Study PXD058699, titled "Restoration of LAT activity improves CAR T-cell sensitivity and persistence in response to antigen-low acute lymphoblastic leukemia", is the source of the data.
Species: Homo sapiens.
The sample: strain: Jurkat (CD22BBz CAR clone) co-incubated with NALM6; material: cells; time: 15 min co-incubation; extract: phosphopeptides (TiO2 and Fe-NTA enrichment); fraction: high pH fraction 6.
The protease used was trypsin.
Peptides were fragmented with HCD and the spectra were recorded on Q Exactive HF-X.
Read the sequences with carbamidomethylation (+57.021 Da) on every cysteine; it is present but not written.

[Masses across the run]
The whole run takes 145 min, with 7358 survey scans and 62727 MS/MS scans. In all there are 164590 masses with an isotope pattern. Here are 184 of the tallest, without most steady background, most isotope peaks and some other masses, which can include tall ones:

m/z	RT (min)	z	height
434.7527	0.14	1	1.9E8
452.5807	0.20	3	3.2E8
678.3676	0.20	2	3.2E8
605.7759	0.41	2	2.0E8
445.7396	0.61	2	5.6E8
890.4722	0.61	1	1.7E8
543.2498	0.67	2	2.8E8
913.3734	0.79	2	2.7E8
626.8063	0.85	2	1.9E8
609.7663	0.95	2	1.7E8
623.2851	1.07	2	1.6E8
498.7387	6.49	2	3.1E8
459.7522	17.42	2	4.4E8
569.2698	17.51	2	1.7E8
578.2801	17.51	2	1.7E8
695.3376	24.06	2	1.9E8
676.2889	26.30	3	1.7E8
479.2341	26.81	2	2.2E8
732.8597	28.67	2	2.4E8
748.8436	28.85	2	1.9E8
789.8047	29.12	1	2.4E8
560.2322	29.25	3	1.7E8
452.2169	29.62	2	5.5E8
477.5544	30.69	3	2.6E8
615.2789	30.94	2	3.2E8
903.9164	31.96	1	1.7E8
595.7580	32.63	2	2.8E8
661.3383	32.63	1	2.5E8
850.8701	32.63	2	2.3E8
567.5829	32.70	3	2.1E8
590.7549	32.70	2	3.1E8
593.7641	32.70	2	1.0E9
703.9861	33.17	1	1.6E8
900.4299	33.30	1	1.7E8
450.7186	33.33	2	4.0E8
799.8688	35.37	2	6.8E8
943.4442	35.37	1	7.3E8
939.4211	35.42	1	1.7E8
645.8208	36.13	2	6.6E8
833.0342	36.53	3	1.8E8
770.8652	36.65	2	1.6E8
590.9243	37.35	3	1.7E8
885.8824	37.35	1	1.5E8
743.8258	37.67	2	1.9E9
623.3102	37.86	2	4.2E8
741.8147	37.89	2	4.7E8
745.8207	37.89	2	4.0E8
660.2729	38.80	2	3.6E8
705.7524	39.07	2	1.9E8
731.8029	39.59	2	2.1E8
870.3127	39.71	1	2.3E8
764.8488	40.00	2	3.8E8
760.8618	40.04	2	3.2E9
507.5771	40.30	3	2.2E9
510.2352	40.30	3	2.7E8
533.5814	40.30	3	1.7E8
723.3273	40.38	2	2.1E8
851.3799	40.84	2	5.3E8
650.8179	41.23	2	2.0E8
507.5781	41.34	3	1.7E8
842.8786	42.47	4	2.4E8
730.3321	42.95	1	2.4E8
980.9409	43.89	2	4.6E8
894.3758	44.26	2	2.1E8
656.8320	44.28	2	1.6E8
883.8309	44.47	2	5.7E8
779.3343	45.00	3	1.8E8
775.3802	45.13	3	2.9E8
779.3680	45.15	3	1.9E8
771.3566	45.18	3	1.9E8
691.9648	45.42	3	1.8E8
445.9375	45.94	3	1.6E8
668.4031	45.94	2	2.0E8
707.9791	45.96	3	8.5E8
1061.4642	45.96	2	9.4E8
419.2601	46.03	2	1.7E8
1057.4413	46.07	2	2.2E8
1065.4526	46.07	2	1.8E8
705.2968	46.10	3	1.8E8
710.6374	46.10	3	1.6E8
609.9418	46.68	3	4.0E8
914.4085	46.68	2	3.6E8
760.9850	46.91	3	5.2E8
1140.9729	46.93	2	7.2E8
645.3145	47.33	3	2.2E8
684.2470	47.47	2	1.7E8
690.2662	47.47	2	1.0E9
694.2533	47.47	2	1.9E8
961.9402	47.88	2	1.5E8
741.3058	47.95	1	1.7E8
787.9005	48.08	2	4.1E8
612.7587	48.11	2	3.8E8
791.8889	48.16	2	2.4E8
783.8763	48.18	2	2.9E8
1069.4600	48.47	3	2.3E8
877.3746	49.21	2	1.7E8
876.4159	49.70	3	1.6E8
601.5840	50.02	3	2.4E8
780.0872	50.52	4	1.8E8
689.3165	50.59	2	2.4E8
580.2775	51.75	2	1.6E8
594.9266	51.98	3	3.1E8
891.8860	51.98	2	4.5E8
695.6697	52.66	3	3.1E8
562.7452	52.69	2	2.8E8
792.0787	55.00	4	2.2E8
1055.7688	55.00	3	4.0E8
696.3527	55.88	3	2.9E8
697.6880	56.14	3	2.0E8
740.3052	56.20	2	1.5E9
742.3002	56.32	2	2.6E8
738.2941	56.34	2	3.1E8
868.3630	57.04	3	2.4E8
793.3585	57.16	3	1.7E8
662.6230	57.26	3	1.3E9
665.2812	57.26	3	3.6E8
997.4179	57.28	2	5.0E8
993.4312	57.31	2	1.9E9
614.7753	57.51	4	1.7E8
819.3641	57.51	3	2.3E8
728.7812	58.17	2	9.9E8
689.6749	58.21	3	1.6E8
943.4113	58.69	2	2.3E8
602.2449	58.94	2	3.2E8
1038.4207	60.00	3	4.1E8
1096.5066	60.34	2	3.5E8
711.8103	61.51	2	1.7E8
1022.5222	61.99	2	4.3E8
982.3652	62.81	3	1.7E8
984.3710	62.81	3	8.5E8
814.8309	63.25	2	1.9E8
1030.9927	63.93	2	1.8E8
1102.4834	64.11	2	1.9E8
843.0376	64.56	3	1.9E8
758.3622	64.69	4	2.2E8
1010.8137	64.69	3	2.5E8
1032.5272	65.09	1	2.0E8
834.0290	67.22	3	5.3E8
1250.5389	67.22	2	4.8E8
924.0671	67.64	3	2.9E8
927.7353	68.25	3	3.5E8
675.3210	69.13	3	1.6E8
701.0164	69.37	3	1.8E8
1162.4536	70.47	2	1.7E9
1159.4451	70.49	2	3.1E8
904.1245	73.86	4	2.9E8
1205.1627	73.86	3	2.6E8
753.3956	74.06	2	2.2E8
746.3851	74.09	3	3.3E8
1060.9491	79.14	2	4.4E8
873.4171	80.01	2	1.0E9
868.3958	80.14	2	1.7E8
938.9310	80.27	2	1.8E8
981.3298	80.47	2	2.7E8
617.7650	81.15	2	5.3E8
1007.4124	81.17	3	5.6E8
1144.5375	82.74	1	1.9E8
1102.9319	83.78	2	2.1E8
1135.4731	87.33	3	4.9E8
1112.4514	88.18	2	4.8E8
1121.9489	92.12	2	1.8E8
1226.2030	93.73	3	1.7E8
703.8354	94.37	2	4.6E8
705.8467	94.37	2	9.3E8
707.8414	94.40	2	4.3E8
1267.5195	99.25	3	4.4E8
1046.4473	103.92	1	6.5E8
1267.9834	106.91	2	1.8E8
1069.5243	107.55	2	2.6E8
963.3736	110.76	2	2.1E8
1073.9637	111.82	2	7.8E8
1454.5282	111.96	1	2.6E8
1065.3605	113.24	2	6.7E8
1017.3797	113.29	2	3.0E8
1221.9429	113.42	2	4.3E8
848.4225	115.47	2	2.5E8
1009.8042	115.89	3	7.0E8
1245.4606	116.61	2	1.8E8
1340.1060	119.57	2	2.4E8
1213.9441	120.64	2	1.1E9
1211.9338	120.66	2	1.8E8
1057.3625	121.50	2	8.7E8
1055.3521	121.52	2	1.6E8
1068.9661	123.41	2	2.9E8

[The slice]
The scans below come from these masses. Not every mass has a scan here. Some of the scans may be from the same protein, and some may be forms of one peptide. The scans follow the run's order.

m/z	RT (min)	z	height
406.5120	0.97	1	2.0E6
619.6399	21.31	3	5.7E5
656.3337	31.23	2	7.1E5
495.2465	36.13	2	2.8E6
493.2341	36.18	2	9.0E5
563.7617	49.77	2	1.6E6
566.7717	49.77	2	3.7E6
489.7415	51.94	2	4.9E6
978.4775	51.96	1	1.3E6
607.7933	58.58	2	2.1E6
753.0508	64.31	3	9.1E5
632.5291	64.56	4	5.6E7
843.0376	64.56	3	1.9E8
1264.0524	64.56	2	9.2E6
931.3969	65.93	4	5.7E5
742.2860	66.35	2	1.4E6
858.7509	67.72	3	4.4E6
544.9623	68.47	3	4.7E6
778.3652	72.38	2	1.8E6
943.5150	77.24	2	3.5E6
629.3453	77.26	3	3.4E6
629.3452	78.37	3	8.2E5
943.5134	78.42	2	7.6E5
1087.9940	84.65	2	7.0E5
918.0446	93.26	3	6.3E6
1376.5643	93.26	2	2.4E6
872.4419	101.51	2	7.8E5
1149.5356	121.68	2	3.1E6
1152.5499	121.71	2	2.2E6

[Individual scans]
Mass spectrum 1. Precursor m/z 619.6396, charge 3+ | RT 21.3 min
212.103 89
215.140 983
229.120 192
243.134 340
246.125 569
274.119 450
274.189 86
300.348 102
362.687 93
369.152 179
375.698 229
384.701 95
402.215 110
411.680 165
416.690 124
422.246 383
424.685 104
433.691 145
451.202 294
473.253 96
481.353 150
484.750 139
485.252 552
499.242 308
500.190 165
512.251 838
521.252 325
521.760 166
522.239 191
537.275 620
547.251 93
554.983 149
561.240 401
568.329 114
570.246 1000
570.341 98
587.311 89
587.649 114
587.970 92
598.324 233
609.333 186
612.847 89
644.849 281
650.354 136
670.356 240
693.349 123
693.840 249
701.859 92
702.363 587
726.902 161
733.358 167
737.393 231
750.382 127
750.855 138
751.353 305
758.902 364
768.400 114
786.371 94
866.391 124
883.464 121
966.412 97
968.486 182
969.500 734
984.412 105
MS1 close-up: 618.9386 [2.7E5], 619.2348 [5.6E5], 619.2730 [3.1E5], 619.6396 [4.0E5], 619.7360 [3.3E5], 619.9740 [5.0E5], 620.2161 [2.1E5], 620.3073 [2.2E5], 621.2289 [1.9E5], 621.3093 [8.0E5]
Putative peptide: unassigned

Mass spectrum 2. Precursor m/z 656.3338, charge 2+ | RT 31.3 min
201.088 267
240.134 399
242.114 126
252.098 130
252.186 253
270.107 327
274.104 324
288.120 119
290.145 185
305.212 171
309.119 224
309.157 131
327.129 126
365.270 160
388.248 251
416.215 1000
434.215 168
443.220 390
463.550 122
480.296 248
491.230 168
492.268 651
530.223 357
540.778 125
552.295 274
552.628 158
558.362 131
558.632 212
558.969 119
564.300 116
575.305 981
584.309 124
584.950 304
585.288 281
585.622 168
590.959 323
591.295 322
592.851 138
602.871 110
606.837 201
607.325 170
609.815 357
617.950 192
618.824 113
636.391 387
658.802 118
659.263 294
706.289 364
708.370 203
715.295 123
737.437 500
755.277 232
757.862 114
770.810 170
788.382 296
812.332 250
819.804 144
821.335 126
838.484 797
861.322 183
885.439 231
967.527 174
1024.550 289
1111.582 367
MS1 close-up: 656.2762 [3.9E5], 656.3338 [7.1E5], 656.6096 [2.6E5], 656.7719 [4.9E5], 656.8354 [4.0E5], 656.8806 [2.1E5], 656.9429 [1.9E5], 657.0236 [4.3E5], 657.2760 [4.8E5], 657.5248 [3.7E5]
Putative peptide: EASGETTGVDITK[+4.0251] (secure, 99%)
Protein: Zinc finger CCCH domain-containing protein 11A (ZC3H11A, O75152)
Identified fragments:
y8	838.484
y7	737.437
y6	636.391
y11	1111.582
b3-H2O	270.107
int. SGE	274.104
y10	1024.550
b2	201.088
y2	252.186
y4	480.296
y9	967.527
y3	365.270
b4-H2O	327.129
b8-H2O	715.295
b3	288.120

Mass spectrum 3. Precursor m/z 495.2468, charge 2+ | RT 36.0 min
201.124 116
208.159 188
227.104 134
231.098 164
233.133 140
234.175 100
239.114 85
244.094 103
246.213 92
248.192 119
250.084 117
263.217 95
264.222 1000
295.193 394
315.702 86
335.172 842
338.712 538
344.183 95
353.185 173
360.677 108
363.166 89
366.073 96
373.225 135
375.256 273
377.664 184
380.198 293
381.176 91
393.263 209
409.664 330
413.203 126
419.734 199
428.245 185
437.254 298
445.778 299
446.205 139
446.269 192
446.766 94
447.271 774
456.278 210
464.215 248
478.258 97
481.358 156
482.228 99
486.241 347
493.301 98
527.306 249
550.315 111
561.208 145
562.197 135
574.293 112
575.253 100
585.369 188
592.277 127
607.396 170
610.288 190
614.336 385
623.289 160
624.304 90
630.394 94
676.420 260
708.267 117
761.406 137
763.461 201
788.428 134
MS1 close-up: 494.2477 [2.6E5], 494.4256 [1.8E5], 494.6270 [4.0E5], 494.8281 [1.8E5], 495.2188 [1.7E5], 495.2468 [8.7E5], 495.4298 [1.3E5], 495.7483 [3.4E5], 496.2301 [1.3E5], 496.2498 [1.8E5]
Putative peptide: QSS[+79.9663]LTEIK[+4.0251] (favoured, 65%) or QS[+79.9663]SLTEIK[+4.0251] (outside chance, 30%)
Protein: Zinc finger-containing ubiquitin peptidase 1 (ZUP1, Q96AP4)
Identified fragments under the best match:
y2	264.222
y6-H3PO4^2	338.712
y5-H2O^2	295.193
prec-H2O^2	486.241
y3-H2O	375.256
y6-H3PO4	676.420
y3	393.263
y7-H3PO4	763.461
y5	607.396
b6-H2O	708.267
b3-NH3	366.073
int. LTE	344.183
y2-H2O	246.213

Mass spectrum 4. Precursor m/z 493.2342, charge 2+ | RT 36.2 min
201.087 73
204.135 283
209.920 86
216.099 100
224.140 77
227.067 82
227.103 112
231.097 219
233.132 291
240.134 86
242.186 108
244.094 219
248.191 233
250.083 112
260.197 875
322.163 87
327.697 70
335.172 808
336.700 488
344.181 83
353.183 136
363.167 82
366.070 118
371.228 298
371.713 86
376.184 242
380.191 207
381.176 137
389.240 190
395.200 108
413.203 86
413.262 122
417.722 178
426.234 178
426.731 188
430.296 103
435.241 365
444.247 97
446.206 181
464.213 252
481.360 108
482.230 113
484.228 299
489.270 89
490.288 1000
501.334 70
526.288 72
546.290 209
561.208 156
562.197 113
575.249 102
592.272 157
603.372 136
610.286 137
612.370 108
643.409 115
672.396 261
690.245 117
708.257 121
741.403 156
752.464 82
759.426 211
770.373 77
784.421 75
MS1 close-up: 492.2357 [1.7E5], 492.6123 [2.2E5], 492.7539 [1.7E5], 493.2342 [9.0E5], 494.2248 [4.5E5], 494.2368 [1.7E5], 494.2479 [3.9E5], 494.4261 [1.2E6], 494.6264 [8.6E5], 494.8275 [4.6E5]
Putative peptide: QSS[+79.9663]LTEIK (probable, 95%)
Protein: Zinc finger-containing ubiquitin peptidase 1 (ZUP1, Q96AP4)
Identified fragments:
y4	490.288
y2	260.197
y6-H3PO4^2	336.700
prec-H2O^2	484.228
y3-H2O	371.228
y6-H3PO4	672.396
y7-H3PO4	759.426
y3	389.240
y5	603.372
b6-H2O	708.257
b3-NH3	366.070
y2-H2O	242.186
b2	216.099
prec-H3PO4^2	444.247
int. LTE	344.181
y6	770.373

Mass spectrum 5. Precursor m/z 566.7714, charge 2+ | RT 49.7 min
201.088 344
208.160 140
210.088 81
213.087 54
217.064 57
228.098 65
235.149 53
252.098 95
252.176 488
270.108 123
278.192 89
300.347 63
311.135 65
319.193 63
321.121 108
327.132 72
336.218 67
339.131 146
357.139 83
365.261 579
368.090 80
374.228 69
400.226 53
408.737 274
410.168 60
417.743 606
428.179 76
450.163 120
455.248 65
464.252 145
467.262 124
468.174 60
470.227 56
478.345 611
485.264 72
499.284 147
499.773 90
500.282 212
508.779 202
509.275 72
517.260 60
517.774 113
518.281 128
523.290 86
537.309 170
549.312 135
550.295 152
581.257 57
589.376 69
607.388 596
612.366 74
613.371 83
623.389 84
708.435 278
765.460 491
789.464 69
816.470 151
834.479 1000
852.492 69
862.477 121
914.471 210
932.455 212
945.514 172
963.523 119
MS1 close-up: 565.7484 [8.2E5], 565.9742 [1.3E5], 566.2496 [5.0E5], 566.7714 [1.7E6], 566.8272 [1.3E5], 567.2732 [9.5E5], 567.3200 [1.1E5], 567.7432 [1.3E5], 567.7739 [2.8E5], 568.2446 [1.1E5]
Putative peptide: AES[+79.9663]GTELLAR[+6.0201] (secure, 99%)
Protein: DNA repair protein XRCC2 (XRCC2, O43543)
Identified fragments:
y8-H3PO4	834.479
y4	478.345
y8-H3PO4^2	417.743
y5	607.388
y3	365.261
y7	765.460
y2	252.176
b2	201.088
y6	708.435
y8	932.455
b3-H3PO4	270.108
y9-H3PO4	963.523
b3	368.090
b5-H3PO4	428.179
b4-H3PO4	327.132
y5-H2O	589.376
y7-H2O^2	374.228
y2-NH3	235.149

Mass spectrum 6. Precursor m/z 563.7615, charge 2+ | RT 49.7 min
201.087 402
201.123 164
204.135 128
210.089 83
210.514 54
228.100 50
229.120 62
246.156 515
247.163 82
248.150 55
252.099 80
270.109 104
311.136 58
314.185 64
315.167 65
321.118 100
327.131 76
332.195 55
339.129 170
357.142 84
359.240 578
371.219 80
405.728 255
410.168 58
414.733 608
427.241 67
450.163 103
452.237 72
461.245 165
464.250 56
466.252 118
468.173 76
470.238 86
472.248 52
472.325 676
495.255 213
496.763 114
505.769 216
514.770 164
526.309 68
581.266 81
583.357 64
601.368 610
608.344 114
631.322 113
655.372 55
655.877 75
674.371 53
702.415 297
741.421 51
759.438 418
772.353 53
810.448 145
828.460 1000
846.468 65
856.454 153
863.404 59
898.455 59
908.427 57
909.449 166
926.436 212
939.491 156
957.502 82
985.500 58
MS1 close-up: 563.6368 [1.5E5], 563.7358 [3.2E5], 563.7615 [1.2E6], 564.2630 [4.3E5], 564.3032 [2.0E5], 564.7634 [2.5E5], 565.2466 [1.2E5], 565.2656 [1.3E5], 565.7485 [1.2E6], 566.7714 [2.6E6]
Against scan 5, this peptide measures about 6.02 Da lighter. The peaks in common include that scan's b2. Moved by the same mass: scan 5's y2 to 246.156, y3 to 359.240, y4 to 472.325, y5 to 601.368, y6 to 702.415.
Putative peptide: AES[+79.9663]GTELLAR (secure, 99%)
Protein: DNA repair protein XRCC2 (XRCC2, O43543)
Identified fragments:
y8-H3PO4	828.460
y4	472.325
y5	601.368
y8-H3PO4^2	414.733
y3	359.240
y2	246.156
y7	759.438
b2	201.087
y6	702.415
y8	926.436
prec-H3PO4^2	514.770
b3-H3PO4	270.109
y9-H3PO4	957.502
y7-H2O^2	371.219
b4-H3PO4	327.131
y5-H2O	583.357
y8-H2O	908.427
y7-H2O	741.421

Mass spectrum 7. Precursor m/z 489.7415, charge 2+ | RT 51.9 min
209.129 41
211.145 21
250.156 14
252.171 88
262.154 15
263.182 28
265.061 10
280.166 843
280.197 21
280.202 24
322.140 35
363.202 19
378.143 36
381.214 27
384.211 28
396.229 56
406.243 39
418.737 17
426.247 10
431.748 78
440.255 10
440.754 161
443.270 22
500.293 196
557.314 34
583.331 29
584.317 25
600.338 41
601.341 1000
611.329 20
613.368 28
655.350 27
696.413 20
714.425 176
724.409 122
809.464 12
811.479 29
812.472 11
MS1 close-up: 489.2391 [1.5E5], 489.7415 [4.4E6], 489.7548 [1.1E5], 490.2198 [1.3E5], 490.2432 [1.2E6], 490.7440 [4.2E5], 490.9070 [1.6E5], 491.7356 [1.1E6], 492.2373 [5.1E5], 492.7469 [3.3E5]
Putative peptide: S[+79.9663]PLTGYVR[+6.0201] (secure, 99%)
Protein: High mobility group protein 20A (HMG20A, Q9NP66)
Identified fragments:
y5	601.341
b3-H3PO4	280.166
y4	500.293
y6	714.425
prec-H3PO4^2	440.754
y7^2	406.243
b3	378.143
int. TGY	322.140
y7	811.479
y5-H2O	583.331
y2-NH3	263.182
b4-H3PO4	381.214
y5-NH3	584.317
y3	443.270
int. PL	211.145
y6-H2O	696.413
b2	265.061
y3-NH3	426.247

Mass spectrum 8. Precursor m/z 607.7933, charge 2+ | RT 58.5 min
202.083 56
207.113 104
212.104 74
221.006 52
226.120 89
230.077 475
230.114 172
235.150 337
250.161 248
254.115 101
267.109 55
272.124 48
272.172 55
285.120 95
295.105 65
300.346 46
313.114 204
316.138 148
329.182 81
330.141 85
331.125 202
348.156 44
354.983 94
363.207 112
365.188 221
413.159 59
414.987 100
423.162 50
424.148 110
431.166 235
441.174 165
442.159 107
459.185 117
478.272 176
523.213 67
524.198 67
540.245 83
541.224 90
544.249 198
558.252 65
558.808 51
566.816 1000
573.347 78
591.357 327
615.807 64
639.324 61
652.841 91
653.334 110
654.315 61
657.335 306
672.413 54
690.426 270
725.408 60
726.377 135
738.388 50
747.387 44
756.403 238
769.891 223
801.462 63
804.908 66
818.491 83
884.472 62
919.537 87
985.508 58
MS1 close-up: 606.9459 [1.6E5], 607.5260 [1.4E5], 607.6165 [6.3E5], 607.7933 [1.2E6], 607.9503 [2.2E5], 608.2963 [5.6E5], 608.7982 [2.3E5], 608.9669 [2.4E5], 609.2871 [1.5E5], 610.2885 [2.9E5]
Putative peptide: none found

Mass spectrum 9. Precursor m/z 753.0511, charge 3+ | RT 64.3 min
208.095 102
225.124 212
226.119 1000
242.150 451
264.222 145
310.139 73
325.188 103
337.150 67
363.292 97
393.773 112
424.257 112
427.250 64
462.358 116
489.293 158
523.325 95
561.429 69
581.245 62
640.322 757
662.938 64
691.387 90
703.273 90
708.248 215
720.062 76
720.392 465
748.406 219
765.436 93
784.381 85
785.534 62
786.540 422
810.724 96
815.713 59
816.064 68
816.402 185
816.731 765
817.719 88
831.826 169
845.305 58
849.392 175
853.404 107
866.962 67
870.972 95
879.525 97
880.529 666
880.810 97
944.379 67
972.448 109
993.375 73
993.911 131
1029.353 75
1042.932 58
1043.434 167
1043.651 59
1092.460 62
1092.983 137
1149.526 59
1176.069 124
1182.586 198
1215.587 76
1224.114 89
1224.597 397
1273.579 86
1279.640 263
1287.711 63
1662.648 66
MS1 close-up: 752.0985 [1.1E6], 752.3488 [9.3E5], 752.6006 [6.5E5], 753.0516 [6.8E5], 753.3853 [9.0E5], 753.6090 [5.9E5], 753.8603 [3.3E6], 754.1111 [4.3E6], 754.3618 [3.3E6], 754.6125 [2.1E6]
Putative peptide: R[+6.0201]LSSAS[+79.9663]TGK[+4.0251]PPLSVEDDFEK[+4.0251] (outside chance, 30%) or R[+6.0201]LSS[+79.9663]ASTGK[+4.0251]PPLSVEDDFEK[+4.0251] (outside chance, 25%) or R[+6.0201]LS[+79.9663]SASTGK[+4.0251]PPLSVEDDFEK[+4.0251] (outside chance, 20%) or R[+6.0201]LSSAST[+79.9663]GK[+4.0251]PPLSVEDDFEK[+4.0251] (outside chance, 15%)
Protein: Zinc finger CCCH domain-containing protein 11A (ZC3H11A, O75152) (or a close relative)
Identified fragments under the best match:
y11^2	640.322
b9-H3PO4	880.529
prec-H3PO4^3	720.392
y11	1279.640
b8-H3PO4	748.406
y10	1182.586
b10-H3PO4^2	489.293
y8	972.448
b7-H3PO4	691.387
b17-H3PO4^2	866.962
y3	427.250

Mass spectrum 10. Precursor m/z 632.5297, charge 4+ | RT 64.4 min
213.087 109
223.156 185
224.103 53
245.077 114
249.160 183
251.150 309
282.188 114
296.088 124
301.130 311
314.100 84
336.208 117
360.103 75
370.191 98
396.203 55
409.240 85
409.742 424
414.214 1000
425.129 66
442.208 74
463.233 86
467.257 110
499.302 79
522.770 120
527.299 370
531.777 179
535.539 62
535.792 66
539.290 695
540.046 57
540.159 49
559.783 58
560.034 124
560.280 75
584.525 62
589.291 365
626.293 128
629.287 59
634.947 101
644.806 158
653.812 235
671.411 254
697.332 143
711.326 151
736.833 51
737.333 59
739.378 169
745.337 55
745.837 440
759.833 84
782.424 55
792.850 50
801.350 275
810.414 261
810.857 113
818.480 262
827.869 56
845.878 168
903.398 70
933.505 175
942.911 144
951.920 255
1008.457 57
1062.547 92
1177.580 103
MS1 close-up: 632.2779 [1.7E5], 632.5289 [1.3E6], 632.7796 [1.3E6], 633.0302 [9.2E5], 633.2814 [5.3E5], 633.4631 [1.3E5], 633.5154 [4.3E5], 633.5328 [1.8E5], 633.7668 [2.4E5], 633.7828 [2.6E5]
Putative peptide: IYHLPDAES[+79.9663]DEDEDFK[+4.0251]EQTR[+6.0201] (secure, 99%)
Protein: Septin-2 (SEPTIN2, Q15019)
Identified fragments:
b3	414.214
y4	539.290
y12-H3PO4^2	745.837
y6^2	409.742
b4	527.299
y9^2	589.291
int. YH	301.130
int. HL	251.150
y6	818.480
b7	810.414
y16-H3PO4^2	951.920
y5	671.411
y10^2	653.812
int. HL-CO	223.156
a2	249.160
y8^2	531.777
y7	933.505
b6	739.378
y14-H3PO4^2	845.878
y10-H2O^2	644.806
y11^2	711.326
y8-H2O^2	522.770
y5^2	336.208
y2	282.188
int. DE	245.077
y7^2	467.257
int. PD	213.087
y9	1177.580
b6^2	370.191
y8	1062.547
int. HLPD	463.233
int. FK[+4.0251]E	409.240
a4	499.302
int. DED	360.103
y15-H3PO4^2	903.398
y17-H3PO4^2	1008.457
a7	782.424
b3-H2O	396.203

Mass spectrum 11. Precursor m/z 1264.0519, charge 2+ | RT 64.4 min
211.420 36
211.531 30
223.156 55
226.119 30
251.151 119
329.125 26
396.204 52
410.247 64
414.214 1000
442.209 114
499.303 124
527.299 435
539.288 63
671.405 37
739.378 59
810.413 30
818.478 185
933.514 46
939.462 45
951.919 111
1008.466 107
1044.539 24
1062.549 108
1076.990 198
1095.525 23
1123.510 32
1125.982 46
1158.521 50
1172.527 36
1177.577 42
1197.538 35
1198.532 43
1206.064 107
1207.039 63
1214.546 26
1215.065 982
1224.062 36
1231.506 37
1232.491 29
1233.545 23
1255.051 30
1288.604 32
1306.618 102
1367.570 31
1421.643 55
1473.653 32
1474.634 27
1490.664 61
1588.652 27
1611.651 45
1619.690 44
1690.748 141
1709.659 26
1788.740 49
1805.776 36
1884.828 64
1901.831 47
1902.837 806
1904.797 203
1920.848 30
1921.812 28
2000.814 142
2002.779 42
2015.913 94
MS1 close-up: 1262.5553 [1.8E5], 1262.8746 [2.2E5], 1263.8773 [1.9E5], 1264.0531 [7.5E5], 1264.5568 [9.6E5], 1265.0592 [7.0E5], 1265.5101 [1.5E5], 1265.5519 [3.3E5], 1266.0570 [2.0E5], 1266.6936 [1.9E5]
Same neutral mass as scan 10, at another charge and at about the same time. Recurring here: that scan's b6, b7, y4, y5, y6, y7, y8 and y9.
Putative peptide: IYHLPDAES[+79.9663]DEDEDFK[+4.0251]EQTR[+6.0201] (secure, 99%)
Protein: Septin-2 (SEPTIN2, Q15019)
Identified fragments:
b3	414.214
prec-H3PO4^2	1215.065
y16-H3PO4	1902.837
b4	527.299
y18-H3PO4^2	1076.990
y6	818.478
y16	2000.814
y14-H3PO4	1690.748
a4	499.303
int. HL	251.151
y16-H3PO4^2	951.919
y8	1062.549
b9-H3PO4	1008.466
y10	1306.618
y17-H3PO4	2015.913
y3	410.247
y4	539.288
y12-H3PO4	1490.664
b6	739.378
int. HL-CO	223.156
y11	1421.643
b3-H2O	396.204
y19-H3PO4^2	1158.521
y14	1788.740
y18^2	1125.982
y7	933.514
b8	939.462
b14-H3PO4	1611.651
y13-H3PO4	1619.690
y9	1177.577
y5	671.405
y15-H3PO4	1805.776
b10-H3PO4	1123.510
y10-H2O	1288.604
b12-H3PO4	1367.570
prec-H2O^2	1255.051
b7	810.413
y12	1588.652
y8-H2O	1044.539

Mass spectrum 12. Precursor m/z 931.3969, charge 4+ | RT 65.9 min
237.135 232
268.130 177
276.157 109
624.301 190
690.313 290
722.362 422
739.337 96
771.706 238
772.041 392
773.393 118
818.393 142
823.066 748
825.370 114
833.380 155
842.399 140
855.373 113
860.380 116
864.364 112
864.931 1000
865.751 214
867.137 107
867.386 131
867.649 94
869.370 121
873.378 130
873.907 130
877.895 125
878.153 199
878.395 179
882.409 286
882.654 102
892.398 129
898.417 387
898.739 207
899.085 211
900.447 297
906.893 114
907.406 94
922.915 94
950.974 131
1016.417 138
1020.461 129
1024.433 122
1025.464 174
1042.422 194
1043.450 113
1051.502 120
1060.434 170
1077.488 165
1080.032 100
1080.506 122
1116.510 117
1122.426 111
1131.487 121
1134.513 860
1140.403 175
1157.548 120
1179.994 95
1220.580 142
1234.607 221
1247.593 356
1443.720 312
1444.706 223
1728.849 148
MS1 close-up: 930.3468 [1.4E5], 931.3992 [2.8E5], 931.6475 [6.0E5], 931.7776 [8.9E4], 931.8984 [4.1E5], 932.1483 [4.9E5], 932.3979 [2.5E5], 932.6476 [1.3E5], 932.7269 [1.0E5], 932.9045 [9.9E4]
Putative peptide: T[+79.9663]SIKS[+79.9663]HMSGS[+79.9663]PGPGGSNTAPSTPVIGGSDKPGMEEK (outside chance, 10%) or TSIKS[+79.9663]HMS[+79.9663]GS[+79.9663]PGPGGSNTAPSTPVIGGSDKPGMEEK (outside chance, 10%) or T[+79.9663]S[+79.9663]IKSHMSGS[+79.9663]PGPGGSNTAPSTPVIGGSDKPGMEEK (outside chance, 10%) or T[+79.9663]SIKSHMS[+79.9663]GS[+79.9663]PGPGGSNTAPSTPVIGGSDKPGMEEK (outside chance, 10%)
Protein: Extended synaptotagmin-2 (ESYT2, A0FGR8), if the peptide is right
Identified fragments under the best match:
y17^2	864.931
y11	1134.513
y26^3	823.066
y14^2	722.362
y24^3+i	772.041
y12	1247.593
y14	1443.720
y18^2	900.447
y6	690.313
y24^3	771.706
y12^2	624.301
y10	1077.488
y17	1728.849
y19^2	950.974
y9	1020.461
y21^2	1051.502
y11-H2O	1116.510
prec-H3PO4^4	906.893
y2	276.157
y22^2	1080.032

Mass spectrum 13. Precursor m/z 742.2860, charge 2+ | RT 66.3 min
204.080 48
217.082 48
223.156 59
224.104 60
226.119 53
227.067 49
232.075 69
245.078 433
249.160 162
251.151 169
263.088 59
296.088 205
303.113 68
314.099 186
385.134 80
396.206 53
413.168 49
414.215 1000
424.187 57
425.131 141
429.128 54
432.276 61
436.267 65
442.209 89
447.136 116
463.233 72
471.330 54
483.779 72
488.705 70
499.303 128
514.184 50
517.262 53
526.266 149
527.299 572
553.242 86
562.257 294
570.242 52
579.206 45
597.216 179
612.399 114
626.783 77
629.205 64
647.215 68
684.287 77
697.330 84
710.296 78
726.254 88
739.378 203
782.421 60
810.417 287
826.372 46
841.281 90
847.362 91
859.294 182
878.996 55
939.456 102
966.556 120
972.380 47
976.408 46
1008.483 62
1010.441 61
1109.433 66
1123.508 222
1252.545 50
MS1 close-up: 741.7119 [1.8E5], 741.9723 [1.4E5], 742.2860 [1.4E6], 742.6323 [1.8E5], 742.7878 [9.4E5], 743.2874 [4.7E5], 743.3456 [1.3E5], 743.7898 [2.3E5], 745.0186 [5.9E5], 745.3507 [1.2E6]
Compared with scan 11, the neutral mass is about 1043.53 Da lighter. Shared peaks include that scan's b3, b4, b6, b7 and b8. Shifted by that mass: scan 11's y10 to 263.088 (y2 here).
Putative peptide: IYHLPDAES[+79.9663]DED (secure, 99%)
Protein: Septin-2 (SEPTIN2, Q15019)
Identified fragments:
b3	414.215
b4	527.299
y2-H2O	245.078
b10-H3PO4^2	562.257
b7	810.417
b10-H3PO4	1123.508
b6	739.378
y8-H3PO4	859.294
int. HL	251.151
a2	249.160
a4	499.303
y4-H3PO4	447.136
b8	939.456
b11-H3PO4^2	626.783
int. HLPD	463.233
y6-H3PO4	647.215
y10-H3PO4	1109.433
b9-H3PO4	1008.483
a7	782.421
int. HL-CO	223.156
y2	263.088
b3-H2O	396.206
b11-H3PO4	1252.545
int. PDAE	413.168
y9-H3PO4	972.380

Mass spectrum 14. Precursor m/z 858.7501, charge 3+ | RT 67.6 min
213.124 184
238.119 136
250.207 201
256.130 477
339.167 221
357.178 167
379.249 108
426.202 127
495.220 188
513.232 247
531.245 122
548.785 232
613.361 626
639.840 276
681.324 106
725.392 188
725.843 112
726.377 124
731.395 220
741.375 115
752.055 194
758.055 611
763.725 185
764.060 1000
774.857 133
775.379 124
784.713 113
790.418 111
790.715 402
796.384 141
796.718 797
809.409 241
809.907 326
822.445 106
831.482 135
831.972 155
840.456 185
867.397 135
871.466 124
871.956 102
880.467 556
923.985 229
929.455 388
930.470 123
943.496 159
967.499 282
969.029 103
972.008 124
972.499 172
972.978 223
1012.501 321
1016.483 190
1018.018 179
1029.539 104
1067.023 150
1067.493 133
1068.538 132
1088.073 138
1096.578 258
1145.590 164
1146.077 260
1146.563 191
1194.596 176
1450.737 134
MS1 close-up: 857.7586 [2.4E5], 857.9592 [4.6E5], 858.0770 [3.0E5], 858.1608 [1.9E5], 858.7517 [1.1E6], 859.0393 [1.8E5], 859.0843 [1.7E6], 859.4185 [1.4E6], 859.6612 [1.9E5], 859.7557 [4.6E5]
Putative peptide: SVPGTTSSPLVGDIS[+79.9663]PK[+4.0251]SS[+79.9663]PHEVK[+4.0251] (favoured, 75%) or SVPGTTSSPLVGDIS[+79.9663]PK[+4.0251]S[+79.9663]SPHEVK[+4.0251] (outside chance, 20%)
Protein: Sex comb on midleg-like protein 2 (SCML2, Q9UQR0)
Identified fragments under the best match:
y22^3	796.718
y5	613.361
y16-H3PO4^2	880.467
int. PGT	256.130
y16^2	929.455
y18-H3PO4^2	967.499
y11-H3PO4^2	639.840
y9	1096.578
y9^2	548.785
y17-H3PO4^2	923.985
y17^2	972.978
y2	250.207
y18^2	1016.483
y19-H3PO4^2	1018.018
int. PGTT	357.178
y22-H3PO4^2	1145.590
y19^2	1067.023
b9-H2O	796.384
int. PGT-H2O	238.119
y7	867.397
y13-H3PO4	1450.737
y13^2	774.857
y20-H3PO4^2	1068.538
int. PGTTSS	531.245
y3	379.249

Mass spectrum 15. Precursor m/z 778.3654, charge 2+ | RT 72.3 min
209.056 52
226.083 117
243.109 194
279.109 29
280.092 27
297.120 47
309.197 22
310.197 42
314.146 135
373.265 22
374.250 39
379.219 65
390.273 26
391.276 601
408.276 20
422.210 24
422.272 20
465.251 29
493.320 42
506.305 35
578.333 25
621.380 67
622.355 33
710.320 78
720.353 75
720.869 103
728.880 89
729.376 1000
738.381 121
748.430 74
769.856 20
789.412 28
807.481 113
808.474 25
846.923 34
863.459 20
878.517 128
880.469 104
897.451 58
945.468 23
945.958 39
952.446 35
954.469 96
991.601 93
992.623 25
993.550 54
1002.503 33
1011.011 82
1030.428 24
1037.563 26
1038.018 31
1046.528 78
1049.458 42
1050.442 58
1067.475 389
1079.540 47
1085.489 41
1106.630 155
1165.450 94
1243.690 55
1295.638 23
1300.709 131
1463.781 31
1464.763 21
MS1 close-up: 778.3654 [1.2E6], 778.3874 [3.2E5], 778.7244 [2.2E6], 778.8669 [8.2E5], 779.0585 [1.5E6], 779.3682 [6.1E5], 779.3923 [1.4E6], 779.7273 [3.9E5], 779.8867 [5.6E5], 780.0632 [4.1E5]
Putative peptide: R[+6.0201]FS[+79.9663]SEDLEDPLR[+6.0201] (probable, 95%)
Protein: Fas-binding factor 1 (FBF1, Q8TES7)
Identified fragments:
prec-H3PO4^2	729.376
y3	391.276
b9-H3PO4	1067.475
b9	1165.450
b6-H3PO4	710.320
y6	748.430
b3-H3PO4	379.219
y9	1079.540
b2	310.197
y3-NH3	374.250
b8-H3PO4	952.446
y4	506.305
y11-H3PO4	1295.638
y3-H2O	373.265
prec-NH3^2	769.856
y7	863.459

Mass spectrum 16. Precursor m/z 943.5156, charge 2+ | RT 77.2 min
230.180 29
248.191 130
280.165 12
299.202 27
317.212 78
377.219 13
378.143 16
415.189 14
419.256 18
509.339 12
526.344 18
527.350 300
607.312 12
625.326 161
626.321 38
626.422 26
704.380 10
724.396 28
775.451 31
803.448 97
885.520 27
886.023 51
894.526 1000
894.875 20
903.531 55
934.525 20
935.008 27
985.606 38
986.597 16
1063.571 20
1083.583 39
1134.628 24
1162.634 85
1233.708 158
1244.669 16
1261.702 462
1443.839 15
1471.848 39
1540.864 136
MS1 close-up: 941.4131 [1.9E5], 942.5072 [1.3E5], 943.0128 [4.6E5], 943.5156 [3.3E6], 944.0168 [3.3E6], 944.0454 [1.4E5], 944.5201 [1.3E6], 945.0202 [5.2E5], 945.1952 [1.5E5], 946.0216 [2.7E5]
Putative peptide: R[+6.0201]SPQQTVPYVVPLS[+79.9663]PK[+4.0251] (probable, 90%)
Protein: Sex comb on midleg-like protein 2 (SCML2, Q9UQR0)
Identified fragments:
prec-H3PO4^2	894.526
b11	1261.702
y5-H3PO4	527.350
y5	625.326
a11	1233.708
b14-H3PO4	1540.864
y2	248.191
b7	803.448
b10	1162.634
y3-H3PO4	317.212
b13	1471.848
y9	1083.583
y9-H3PO4	985.606
a7	775.451
y2-H2O	230.180
y6	724.396
prec-NH3^2	935.008
y6-H3PO4	626.422
b9	1063.571
int. PLS[+79.9663]	378.143
b11-NH3	1244.669
a13	1443.839
y3	415.189
y5-H2O	607.312
b6	704.380

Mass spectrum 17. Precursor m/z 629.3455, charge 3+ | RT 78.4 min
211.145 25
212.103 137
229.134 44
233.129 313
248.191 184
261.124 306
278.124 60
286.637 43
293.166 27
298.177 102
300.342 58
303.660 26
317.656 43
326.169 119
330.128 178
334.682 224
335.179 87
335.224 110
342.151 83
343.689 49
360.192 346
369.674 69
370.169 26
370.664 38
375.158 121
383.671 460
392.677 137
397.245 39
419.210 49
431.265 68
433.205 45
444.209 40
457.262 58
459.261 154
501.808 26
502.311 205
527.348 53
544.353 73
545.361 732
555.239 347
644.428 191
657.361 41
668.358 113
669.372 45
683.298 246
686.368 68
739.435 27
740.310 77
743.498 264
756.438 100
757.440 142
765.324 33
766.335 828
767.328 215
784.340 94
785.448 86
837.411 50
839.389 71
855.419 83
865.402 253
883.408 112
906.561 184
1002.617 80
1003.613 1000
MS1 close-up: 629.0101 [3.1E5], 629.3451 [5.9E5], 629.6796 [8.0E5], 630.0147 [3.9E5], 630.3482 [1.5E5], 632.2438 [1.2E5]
Putative peptide: R[+6.0201]S[+79.9663]PQQTVPYVVPLSPK[+4.0251] (secure, 99%)
Protein: Sex comb on midleg-like protein 2 (SCML2, Q9UQR0)
Identified fragments:
y9	1003.613
b6-H2O	766.335
y5	545.361
b6-H2O^2	383.671
b4	555.239
int. VPY	360.192
int. PY-CO	233.129
int. PY	261.124
y7	743.498
b7-H2O	865.402
b5	683.298
y9^2	502.311
y6	644.428
y8	906.561
y2	248.191
b2	330.128
int. VPYV	459.261
b6^2	392.677
b7	883.408
y3	335.224
int. TVP	298.177
b6	784.340
a7	855.419
b5^2	342.151
b6-H3PO4	686.368
b4^2	278.124
b4-H3PO4	457.262
y5-H2O	527.348
b6-H3PO4^2	343.689
b7-H2O^2	433.205
b4-H3PO4^2	229.134
int. VPLS	397.245
b5-H3PO4^2	293.166
int. PL	211.145

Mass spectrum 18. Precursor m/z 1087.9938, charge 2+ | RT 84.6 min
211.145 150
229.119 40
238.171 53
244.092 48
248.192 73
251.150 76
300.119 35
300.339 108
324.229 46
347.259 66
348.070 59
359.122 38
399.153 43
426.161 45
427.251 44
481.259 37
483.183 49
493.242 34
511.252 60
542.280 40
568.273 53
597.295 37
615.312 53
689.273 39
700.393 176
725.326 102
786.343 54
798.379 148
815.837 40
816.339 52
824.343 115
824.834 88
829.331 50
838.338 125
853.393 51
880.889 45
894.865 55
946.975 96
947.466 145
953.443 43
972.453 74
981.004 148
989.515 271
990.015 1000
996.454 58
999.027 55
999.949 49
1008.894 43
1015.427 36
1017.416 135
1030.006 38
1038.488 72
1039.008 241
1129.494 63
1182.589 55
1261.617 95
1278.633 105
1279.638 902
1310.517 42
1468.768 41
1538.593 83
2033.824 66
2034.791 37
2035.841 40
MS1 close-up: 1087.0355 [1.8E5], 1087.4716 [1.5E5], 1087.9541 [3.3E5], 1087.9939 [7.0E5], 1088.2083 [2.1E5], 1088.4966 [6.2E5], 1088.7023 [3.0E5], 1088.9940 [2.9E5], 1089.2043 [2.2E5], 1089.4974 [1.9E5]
Putative peptide: LS[+79.9663]S[+79.9663]ASTGK[+4.0251]PPLSVEDDFEK[+4.0251] (outside chance, 20%) or LS[+79.9663]SAS[+79.9663]TGK[+4.0251]PPLSVEDDFEK[+4.0251] (outside chance, 20%) or LSS[+79.9663]AS[+79.9663]TGK[+4.0251]PPLSVEDDFEK[+4.0251] (outside chance, 15%) or LSS[+79.9663]AST[+79.9663]GK[+4.0251]PPLSVEDDFEK[+4.0251] (outside chance, 15%)
Protein: Zinc finger CCCH domain-containing protein 11A (ZC3H11A, O75152) (or a close relative), if the peptide is right
Identified fragments under the best match:
y11	1279.638
prec-H3PO4^2	1039.008
b8-H3PO4	798.379
y11-H2O	1261.617
y8	972.453
y10	1182.589
y6	786.343
y3	427.251
y13	1468.768
y4	542.280

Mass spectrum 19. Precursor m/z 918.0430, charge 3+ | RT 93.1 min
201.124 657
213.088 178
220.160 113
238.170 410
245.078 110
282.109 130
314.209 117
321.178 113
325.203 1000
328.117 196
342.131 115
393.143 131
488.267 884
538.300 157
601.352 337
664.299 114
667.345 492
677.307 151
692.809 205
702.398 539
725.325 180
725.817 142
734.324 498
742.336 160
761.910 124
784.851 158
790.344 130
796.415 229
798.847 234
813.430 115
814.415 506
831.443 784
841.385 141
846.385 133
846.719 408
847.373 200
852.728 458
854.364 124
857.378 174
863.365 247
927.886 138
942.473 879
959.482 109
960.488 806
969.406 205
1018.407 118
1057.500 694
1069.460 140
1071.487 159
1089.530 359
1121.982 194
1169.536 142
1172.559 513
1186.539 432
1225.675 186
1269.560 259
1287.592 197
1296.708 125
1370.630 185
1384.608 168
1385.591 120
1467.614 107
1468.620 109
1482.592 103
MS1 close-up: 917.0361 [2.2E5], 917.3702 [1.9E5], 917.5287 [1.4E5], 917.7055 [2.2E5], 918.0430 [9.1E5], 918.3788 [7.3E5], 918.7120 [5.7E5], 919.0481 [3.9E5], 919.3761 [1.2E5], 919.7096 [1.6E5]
Putative peptide: SLLSHEFQDET[+79.9663]DT[+79.9663]EEETLYSSK[+4.0251] (secure, 99%)
Protein: Carboxypeptidase D (CPD, O75976)
Identified fragments:
y3	325.203
y4	488.267
b8	942.473
y8	960.488
y7	831.443
b9	1057.500
b2	201.124
y6	702.398
y10-H3PO4	1172.559
b7	814.415
b6	667.345
b10	1186.539
y2	238.170
y9	1089.530
y5	601.352
b12-H3PO4^2	692.809
y11-H3PO4	1287.592
b12-H3PO4	1384.608
b5	538.300
b3	314.209
y7-H2O	813.430
y2-H2O	220.160
int. DE	245.078
y12-H3PO4	1468.620
b12	1482.592

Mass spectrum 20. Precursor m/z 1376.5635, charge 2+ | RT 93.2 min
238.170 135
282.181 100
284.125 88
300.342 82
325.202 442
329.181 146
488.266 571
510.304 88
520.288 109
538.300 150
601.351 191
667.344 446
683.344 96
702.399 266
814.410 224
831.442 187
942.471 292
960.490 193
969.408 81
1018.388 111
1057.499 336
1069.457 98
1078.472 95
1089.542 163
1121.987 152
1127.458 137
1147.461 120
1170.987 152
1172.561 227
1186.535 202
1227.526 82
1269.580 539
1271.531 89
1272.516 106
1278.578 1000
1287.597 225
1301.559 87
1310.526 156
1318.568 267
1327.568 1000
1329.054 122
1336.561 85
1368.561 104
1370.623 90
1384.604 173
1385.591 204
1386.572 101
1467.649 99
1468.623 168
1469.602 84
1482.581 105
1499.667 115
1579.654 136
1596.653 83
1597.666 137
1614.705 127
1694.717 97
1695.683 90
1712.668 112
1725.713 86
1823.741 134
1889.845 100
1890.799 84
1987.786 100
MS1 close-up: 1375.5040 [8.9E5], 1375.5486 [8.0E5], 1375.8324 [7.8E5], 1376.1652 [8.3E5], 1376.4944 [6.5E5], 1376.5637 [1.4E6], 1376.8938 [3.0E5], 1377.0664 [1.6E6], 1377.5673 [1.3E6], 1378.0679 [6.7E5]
Same neutral mass as scan 19, at another charge and at about the same time. The peaks in common include that scan's b12, y2, y3, y4, y5, y6, y7 and y8.
Putative peptide: SLLSHEFQDET[+79.9663]DT[+79.9663]EEETLYSSK[+4.0251] (secure, 99%)
Protein: Carboxypeptidase D (CPD, O75976)
Identified fragments:
prec-H3PO4^2	1327.568
y4	488.266
b11-H3PO4	1269.580
b6	667.344
y3	325.202
b9	1057.499
b8	942.471
y6	702.399
y10-H3PO4	1172.561
y11-H3PO4	1287.597
b7	814.410
b10	1186.535
y8	960.490
y5	601.351
y7	831.442
b12-H3PO4	1384.604
b5	538.300
y18-H3PO4^2	1127.458
y2	238.170
y14-H3PO4	1712.668
b5-H2O	520.288
b12	1482.581
a5	510.304
y20-H3PO4^2	1227.526

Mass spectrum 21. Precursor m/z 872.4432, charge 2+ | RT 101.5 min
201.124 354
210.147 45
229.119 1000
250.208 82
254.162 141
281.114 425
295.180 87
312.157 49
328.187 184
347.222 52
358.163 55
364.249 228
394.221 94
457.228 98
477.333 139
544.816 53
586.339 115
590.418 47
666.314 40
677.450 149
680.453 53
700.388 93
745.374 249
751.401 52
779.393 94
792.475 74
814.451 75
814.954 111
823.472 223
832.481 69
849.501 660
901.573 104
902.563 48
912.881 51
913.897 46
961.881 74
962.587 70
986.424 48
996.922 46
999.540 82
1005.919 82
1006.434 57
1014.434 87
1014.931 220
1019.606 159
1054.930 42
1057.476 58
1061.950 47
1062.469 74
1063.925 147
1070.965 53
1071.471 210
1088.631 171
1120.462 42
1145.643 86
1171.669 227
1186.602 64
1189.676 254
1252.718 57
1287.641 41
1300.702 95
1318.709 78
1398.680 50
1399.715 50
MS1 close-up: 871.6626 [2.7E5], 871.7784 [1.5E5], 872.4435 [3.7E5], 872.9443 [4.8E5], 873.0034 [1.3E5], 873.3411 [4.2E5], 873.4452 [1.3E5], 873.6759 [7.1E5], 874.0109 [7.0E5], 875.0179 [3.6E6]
Putative peptide: VEVETS[+79.9663]GIGDSLLNVK[+4.0251] (secure, 99%)
Protein: Zinc finger CCCH domain-containing protein 11A (ZC3H11A, O75152)
Identified fragments:
b2	229.119
y8	849.501
a2	201.124
y12-H3PO4	1189.676
y3	364.249
b3	328.187
y11-H3PO4	1088.631
y10	1019.606
y6	677.450
y4	477.333
b4	457.228
y2	250.208
y13-H3PO4	1318.709
y7	792.475
y9	962.587
y8-NH3	832.481
y11	1186.602
int. EVE	358.163
y11-H3PO4^2	544.816
y3-NH3	347.222
y13-H2O	1398.680
y5	590.418
y12	1287.641

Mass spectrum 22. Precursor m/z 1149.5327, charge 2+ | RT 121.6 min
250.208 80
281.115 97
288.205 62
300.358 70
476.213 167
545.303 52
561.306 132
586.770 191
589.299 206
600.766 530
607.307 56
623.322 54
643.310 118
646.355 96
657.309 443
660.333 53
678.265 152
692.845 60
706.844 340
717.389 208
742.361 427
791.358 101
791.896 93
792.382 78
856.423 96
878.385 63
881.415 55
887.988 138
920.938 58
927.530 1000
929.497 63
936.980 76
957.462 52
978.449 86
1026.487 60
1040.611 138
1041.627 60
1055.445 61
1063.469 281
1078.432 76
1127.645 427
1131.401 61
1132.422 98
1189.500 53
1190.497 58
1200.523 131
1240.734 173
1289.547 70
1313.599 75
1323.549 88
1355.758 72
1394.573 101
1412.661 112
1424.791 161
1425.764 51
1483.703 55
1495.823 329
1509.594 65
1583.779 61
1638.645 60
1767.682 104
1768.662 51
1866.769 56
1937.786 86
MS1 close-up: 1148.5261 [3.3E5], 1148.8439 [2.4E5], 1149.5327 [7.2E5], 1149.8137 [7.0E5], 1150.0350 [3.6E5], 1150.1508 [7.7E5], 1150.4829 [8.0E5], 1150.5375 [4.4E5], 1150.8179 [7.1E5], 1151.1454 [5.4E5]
Putative peptide: EPTPS[+79.9663]IAS[+79.9663]DISLPIATQELR (favoured, 65%) or EPT[+79.9663]PSIAS[+79.9663]DISLPIATQELR (outside chance, 25%)
Protein: Extended synaptotagmin-2 (ESYT2, A0FGR8)
Identified fragments under the best match:
y8	927.530
y10	1127.645
y14-H3PO4	1495.823
y6	717.389
y11	1240.734
y13-H3PO4	1424.791
y9	1040.611
y5	646.355
y17-H3PO4^2	936.980
y12	1355.758
y2	288.205
b6-H3PO4	607.307
b14-H3PO4	1483.703
y4	545.303

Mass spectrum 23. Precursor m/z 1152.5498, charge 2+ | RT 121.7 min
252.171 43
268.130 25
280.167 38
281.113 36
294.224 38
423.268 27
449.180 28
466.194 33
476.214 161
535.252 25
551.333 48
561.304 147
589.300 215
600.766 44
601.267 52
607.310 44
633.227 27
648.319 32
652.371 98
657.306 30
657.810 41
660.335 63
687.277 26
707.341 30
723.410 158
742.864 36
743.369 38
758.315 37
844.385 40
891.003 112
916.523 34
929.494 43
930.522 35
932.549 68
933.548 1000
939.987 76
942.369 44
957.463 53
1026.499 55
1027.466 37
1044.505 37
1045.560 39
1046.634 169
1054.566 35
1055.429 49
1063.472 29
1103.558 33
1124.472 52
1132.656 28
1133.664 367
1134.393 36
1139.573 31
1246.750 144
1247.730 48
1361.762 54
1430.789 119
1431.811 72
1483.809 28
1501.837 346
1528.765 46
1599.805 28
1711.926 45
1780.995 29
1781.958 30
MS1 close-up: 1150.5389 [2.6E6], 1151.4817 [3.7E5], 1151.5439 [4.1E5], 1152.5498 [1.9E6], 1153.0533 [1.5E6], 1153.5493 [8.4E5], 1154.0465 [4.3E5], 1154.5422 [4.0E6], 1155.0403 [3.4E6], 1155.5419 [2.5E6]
Putative peptide: EPTPS[+79.9663]IAS[+79.9663]DISLPIATQELR[+6.0201] (uncertain, 55%) or EPT[+79.9663]PSIAS[+79.9663]DISLPIATQELR[+6.0201] (uncertain, 40%)
Protein: Extended synaptotagmin-2 (ESYT2, A0FGR8)
Identified fragments under the best match:
y8	933.548
y10	1133.664
y14-H3PO4	1501.837
y9	1046.634
y6	723.410
y11	1246.750
y13-H3PO4	1430.789
y5	652.371
y17-H3PO4^2	939.987
y12	1361.762
y4	551.333
y13	1528.765
b6-H3PO4	607.310
y2	294.224
b7-H2O	758.315
y8-NH3	916.523
prec-H3PO4^2	1103.558
int. PS[+79.9663]IA	449.180
y14	1599.805
y3	423.268
b6-H2O	687.277

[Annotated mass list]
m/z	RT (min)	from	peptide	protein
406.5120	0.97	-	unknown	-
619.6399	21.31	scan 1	unknown	-
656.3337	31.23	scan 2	EASGETTGVDITK[+4.0251]	ZC3H11A
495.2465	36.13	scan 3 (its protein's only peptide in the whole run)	QSS[+79.9663]LTEIK[+4.0251] (site uncertain)	ZUP1 (rests on one peptide)
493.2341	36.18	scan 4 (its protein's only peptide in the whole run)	QSS[+79.9663]LTEIK	ZUP1 (rests on one peptide)
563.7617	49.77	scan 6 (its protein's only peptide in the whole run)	AES[+79.9663]GTELLAR	XRCC2 (rests on one peptide)
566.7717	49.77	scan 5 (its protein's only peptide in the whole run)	AES[+79.9663]GTELLAR[+6.0201]	XRCC2 (rests on one peptide)
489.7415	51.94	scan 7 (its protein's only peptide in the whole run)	S[+79.9663]PLTGYVR[+6.0201]	HMG20A (rests on one peptide)
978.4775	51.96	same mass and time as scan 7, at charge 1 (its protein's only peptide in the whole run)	S[+79.9663]PLTGYVR[+6.0201]	HMG20A (rests on one peptide)
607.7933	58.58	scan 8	unknown	-
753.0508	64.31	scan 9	R[+6.0201]LSSAS[+79.9663]TGK[+4.0251]PPLSVEDDFEK[+4.0251] (site uncertain)	ZC3H11A (or a close relative)
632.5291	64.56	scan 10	IYHLPDAES[+79.9663]DEDEDFK[+4.0251]EQTR[+6.0201]	SEPTIN2
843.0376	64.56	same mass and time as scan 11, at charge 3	IYHLPDAES[+79.9663]DEDEDFK[+4.0251]EQTR[+6.0201]	SEPTIN2
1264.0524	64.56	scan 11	IYHLPDAES[+79.9663]DEDEDFK[+4.0251]EQTR[+6.0201]	SEPTIN2
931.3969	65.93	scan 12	T[+79.9663]SIKS[+79.9663]HMSGS[+79.9663]PGPGGSNTAPSTPVIGGSDKPGMEEK (only a guess)	ESYT2, if the peptide is right
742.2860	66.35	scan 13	IYHLPDAES[+79.9663]DED	SEPTIN2
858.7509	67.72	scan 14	SVPGTTSSPLVGDIS[+79.9663]PK[+4.0251]SS[+79.9663]PHEVK[+4.0251] (site uncertain)	SCML2
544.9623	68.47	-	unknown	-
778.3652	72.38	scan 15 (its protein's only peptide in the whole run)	R[+6.0201]FS[+79.9663]SEDLEDPLR[+6.0201]	FBF1 (rests on one peptide)
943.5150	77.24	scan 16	R[+6.0201]SPQQTVPYVVPLS[+79.9663]PK[+4.0251]	SCML2
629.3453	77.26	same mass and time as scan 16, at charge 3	R[+6.0201]SPQQTVPYVVPLS[+79.9663]PK[+4.0251]	SCML2
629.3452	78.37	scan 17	R[+6.0201]S[+79.9663]PQQTVPYVVPLSPK[+4.0251]	SCML2
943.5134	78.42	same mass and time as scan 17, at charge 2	R[+6.0201]S[+79.9663]PQQTVPYVVPLSPK[+4.0251]	SCML2
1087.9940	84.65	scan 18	LS[+79.9663]S[+79.9663]ASTGK[+4.0251]PPLSVEDDFEK[+4.0251] (only a guess)	ZC3H11A (or a close relative), if the peptide is right
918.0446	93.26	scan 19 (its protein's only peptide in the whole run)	SLLSHEFQDET[+79.9663]DT[+79.9663]EEETLYSSK[+4.0251]	CPD (rests on one peptide)
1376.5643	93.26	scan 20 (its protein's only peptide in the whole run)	SLLSHEFQDET[+79.9663]DT[+79.9663]EEETLYSSK[+4.0251]	CPD (rests on one peptide)
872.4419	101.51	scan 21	VEVETS[+79.9663]GIGDSLLNVK[+4.0251]	ZC3H11A
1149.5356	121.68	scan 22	EPTPS[+79.9663]IAS[+79.9663]DISLPIATQELR (site uncertain)	ESYT2
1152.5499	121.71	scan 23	EPTPS[+79.9663]IAS[+79.9663]DISLPIATQELR[+6.0201] (site uncertain)	ESYT2

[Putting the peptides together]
- Scans 2, 9 and 21: 3 peptides of Zinc finger CCCH domain-containing protein 11A (ZC3H11A, O75152). These scans cover residues 541-553, 620-635 and 756-775 of its 810 residues. 1 of the peptides could also come from a close relative. Scan 18 may belong here too.
- Scans 10, 11 and 13: 2 peptides of Septin-2 (SEPTIN2, Q15019). These scans cover residues 210-229 of its 361 residues.
- Scans 14, 16 and 17: 2 peptides of Sex comb on midleg-like protein 2 (SCML2, Q9UQR0). These scans cover residues 498-513 and 576-599 of its 700 residues.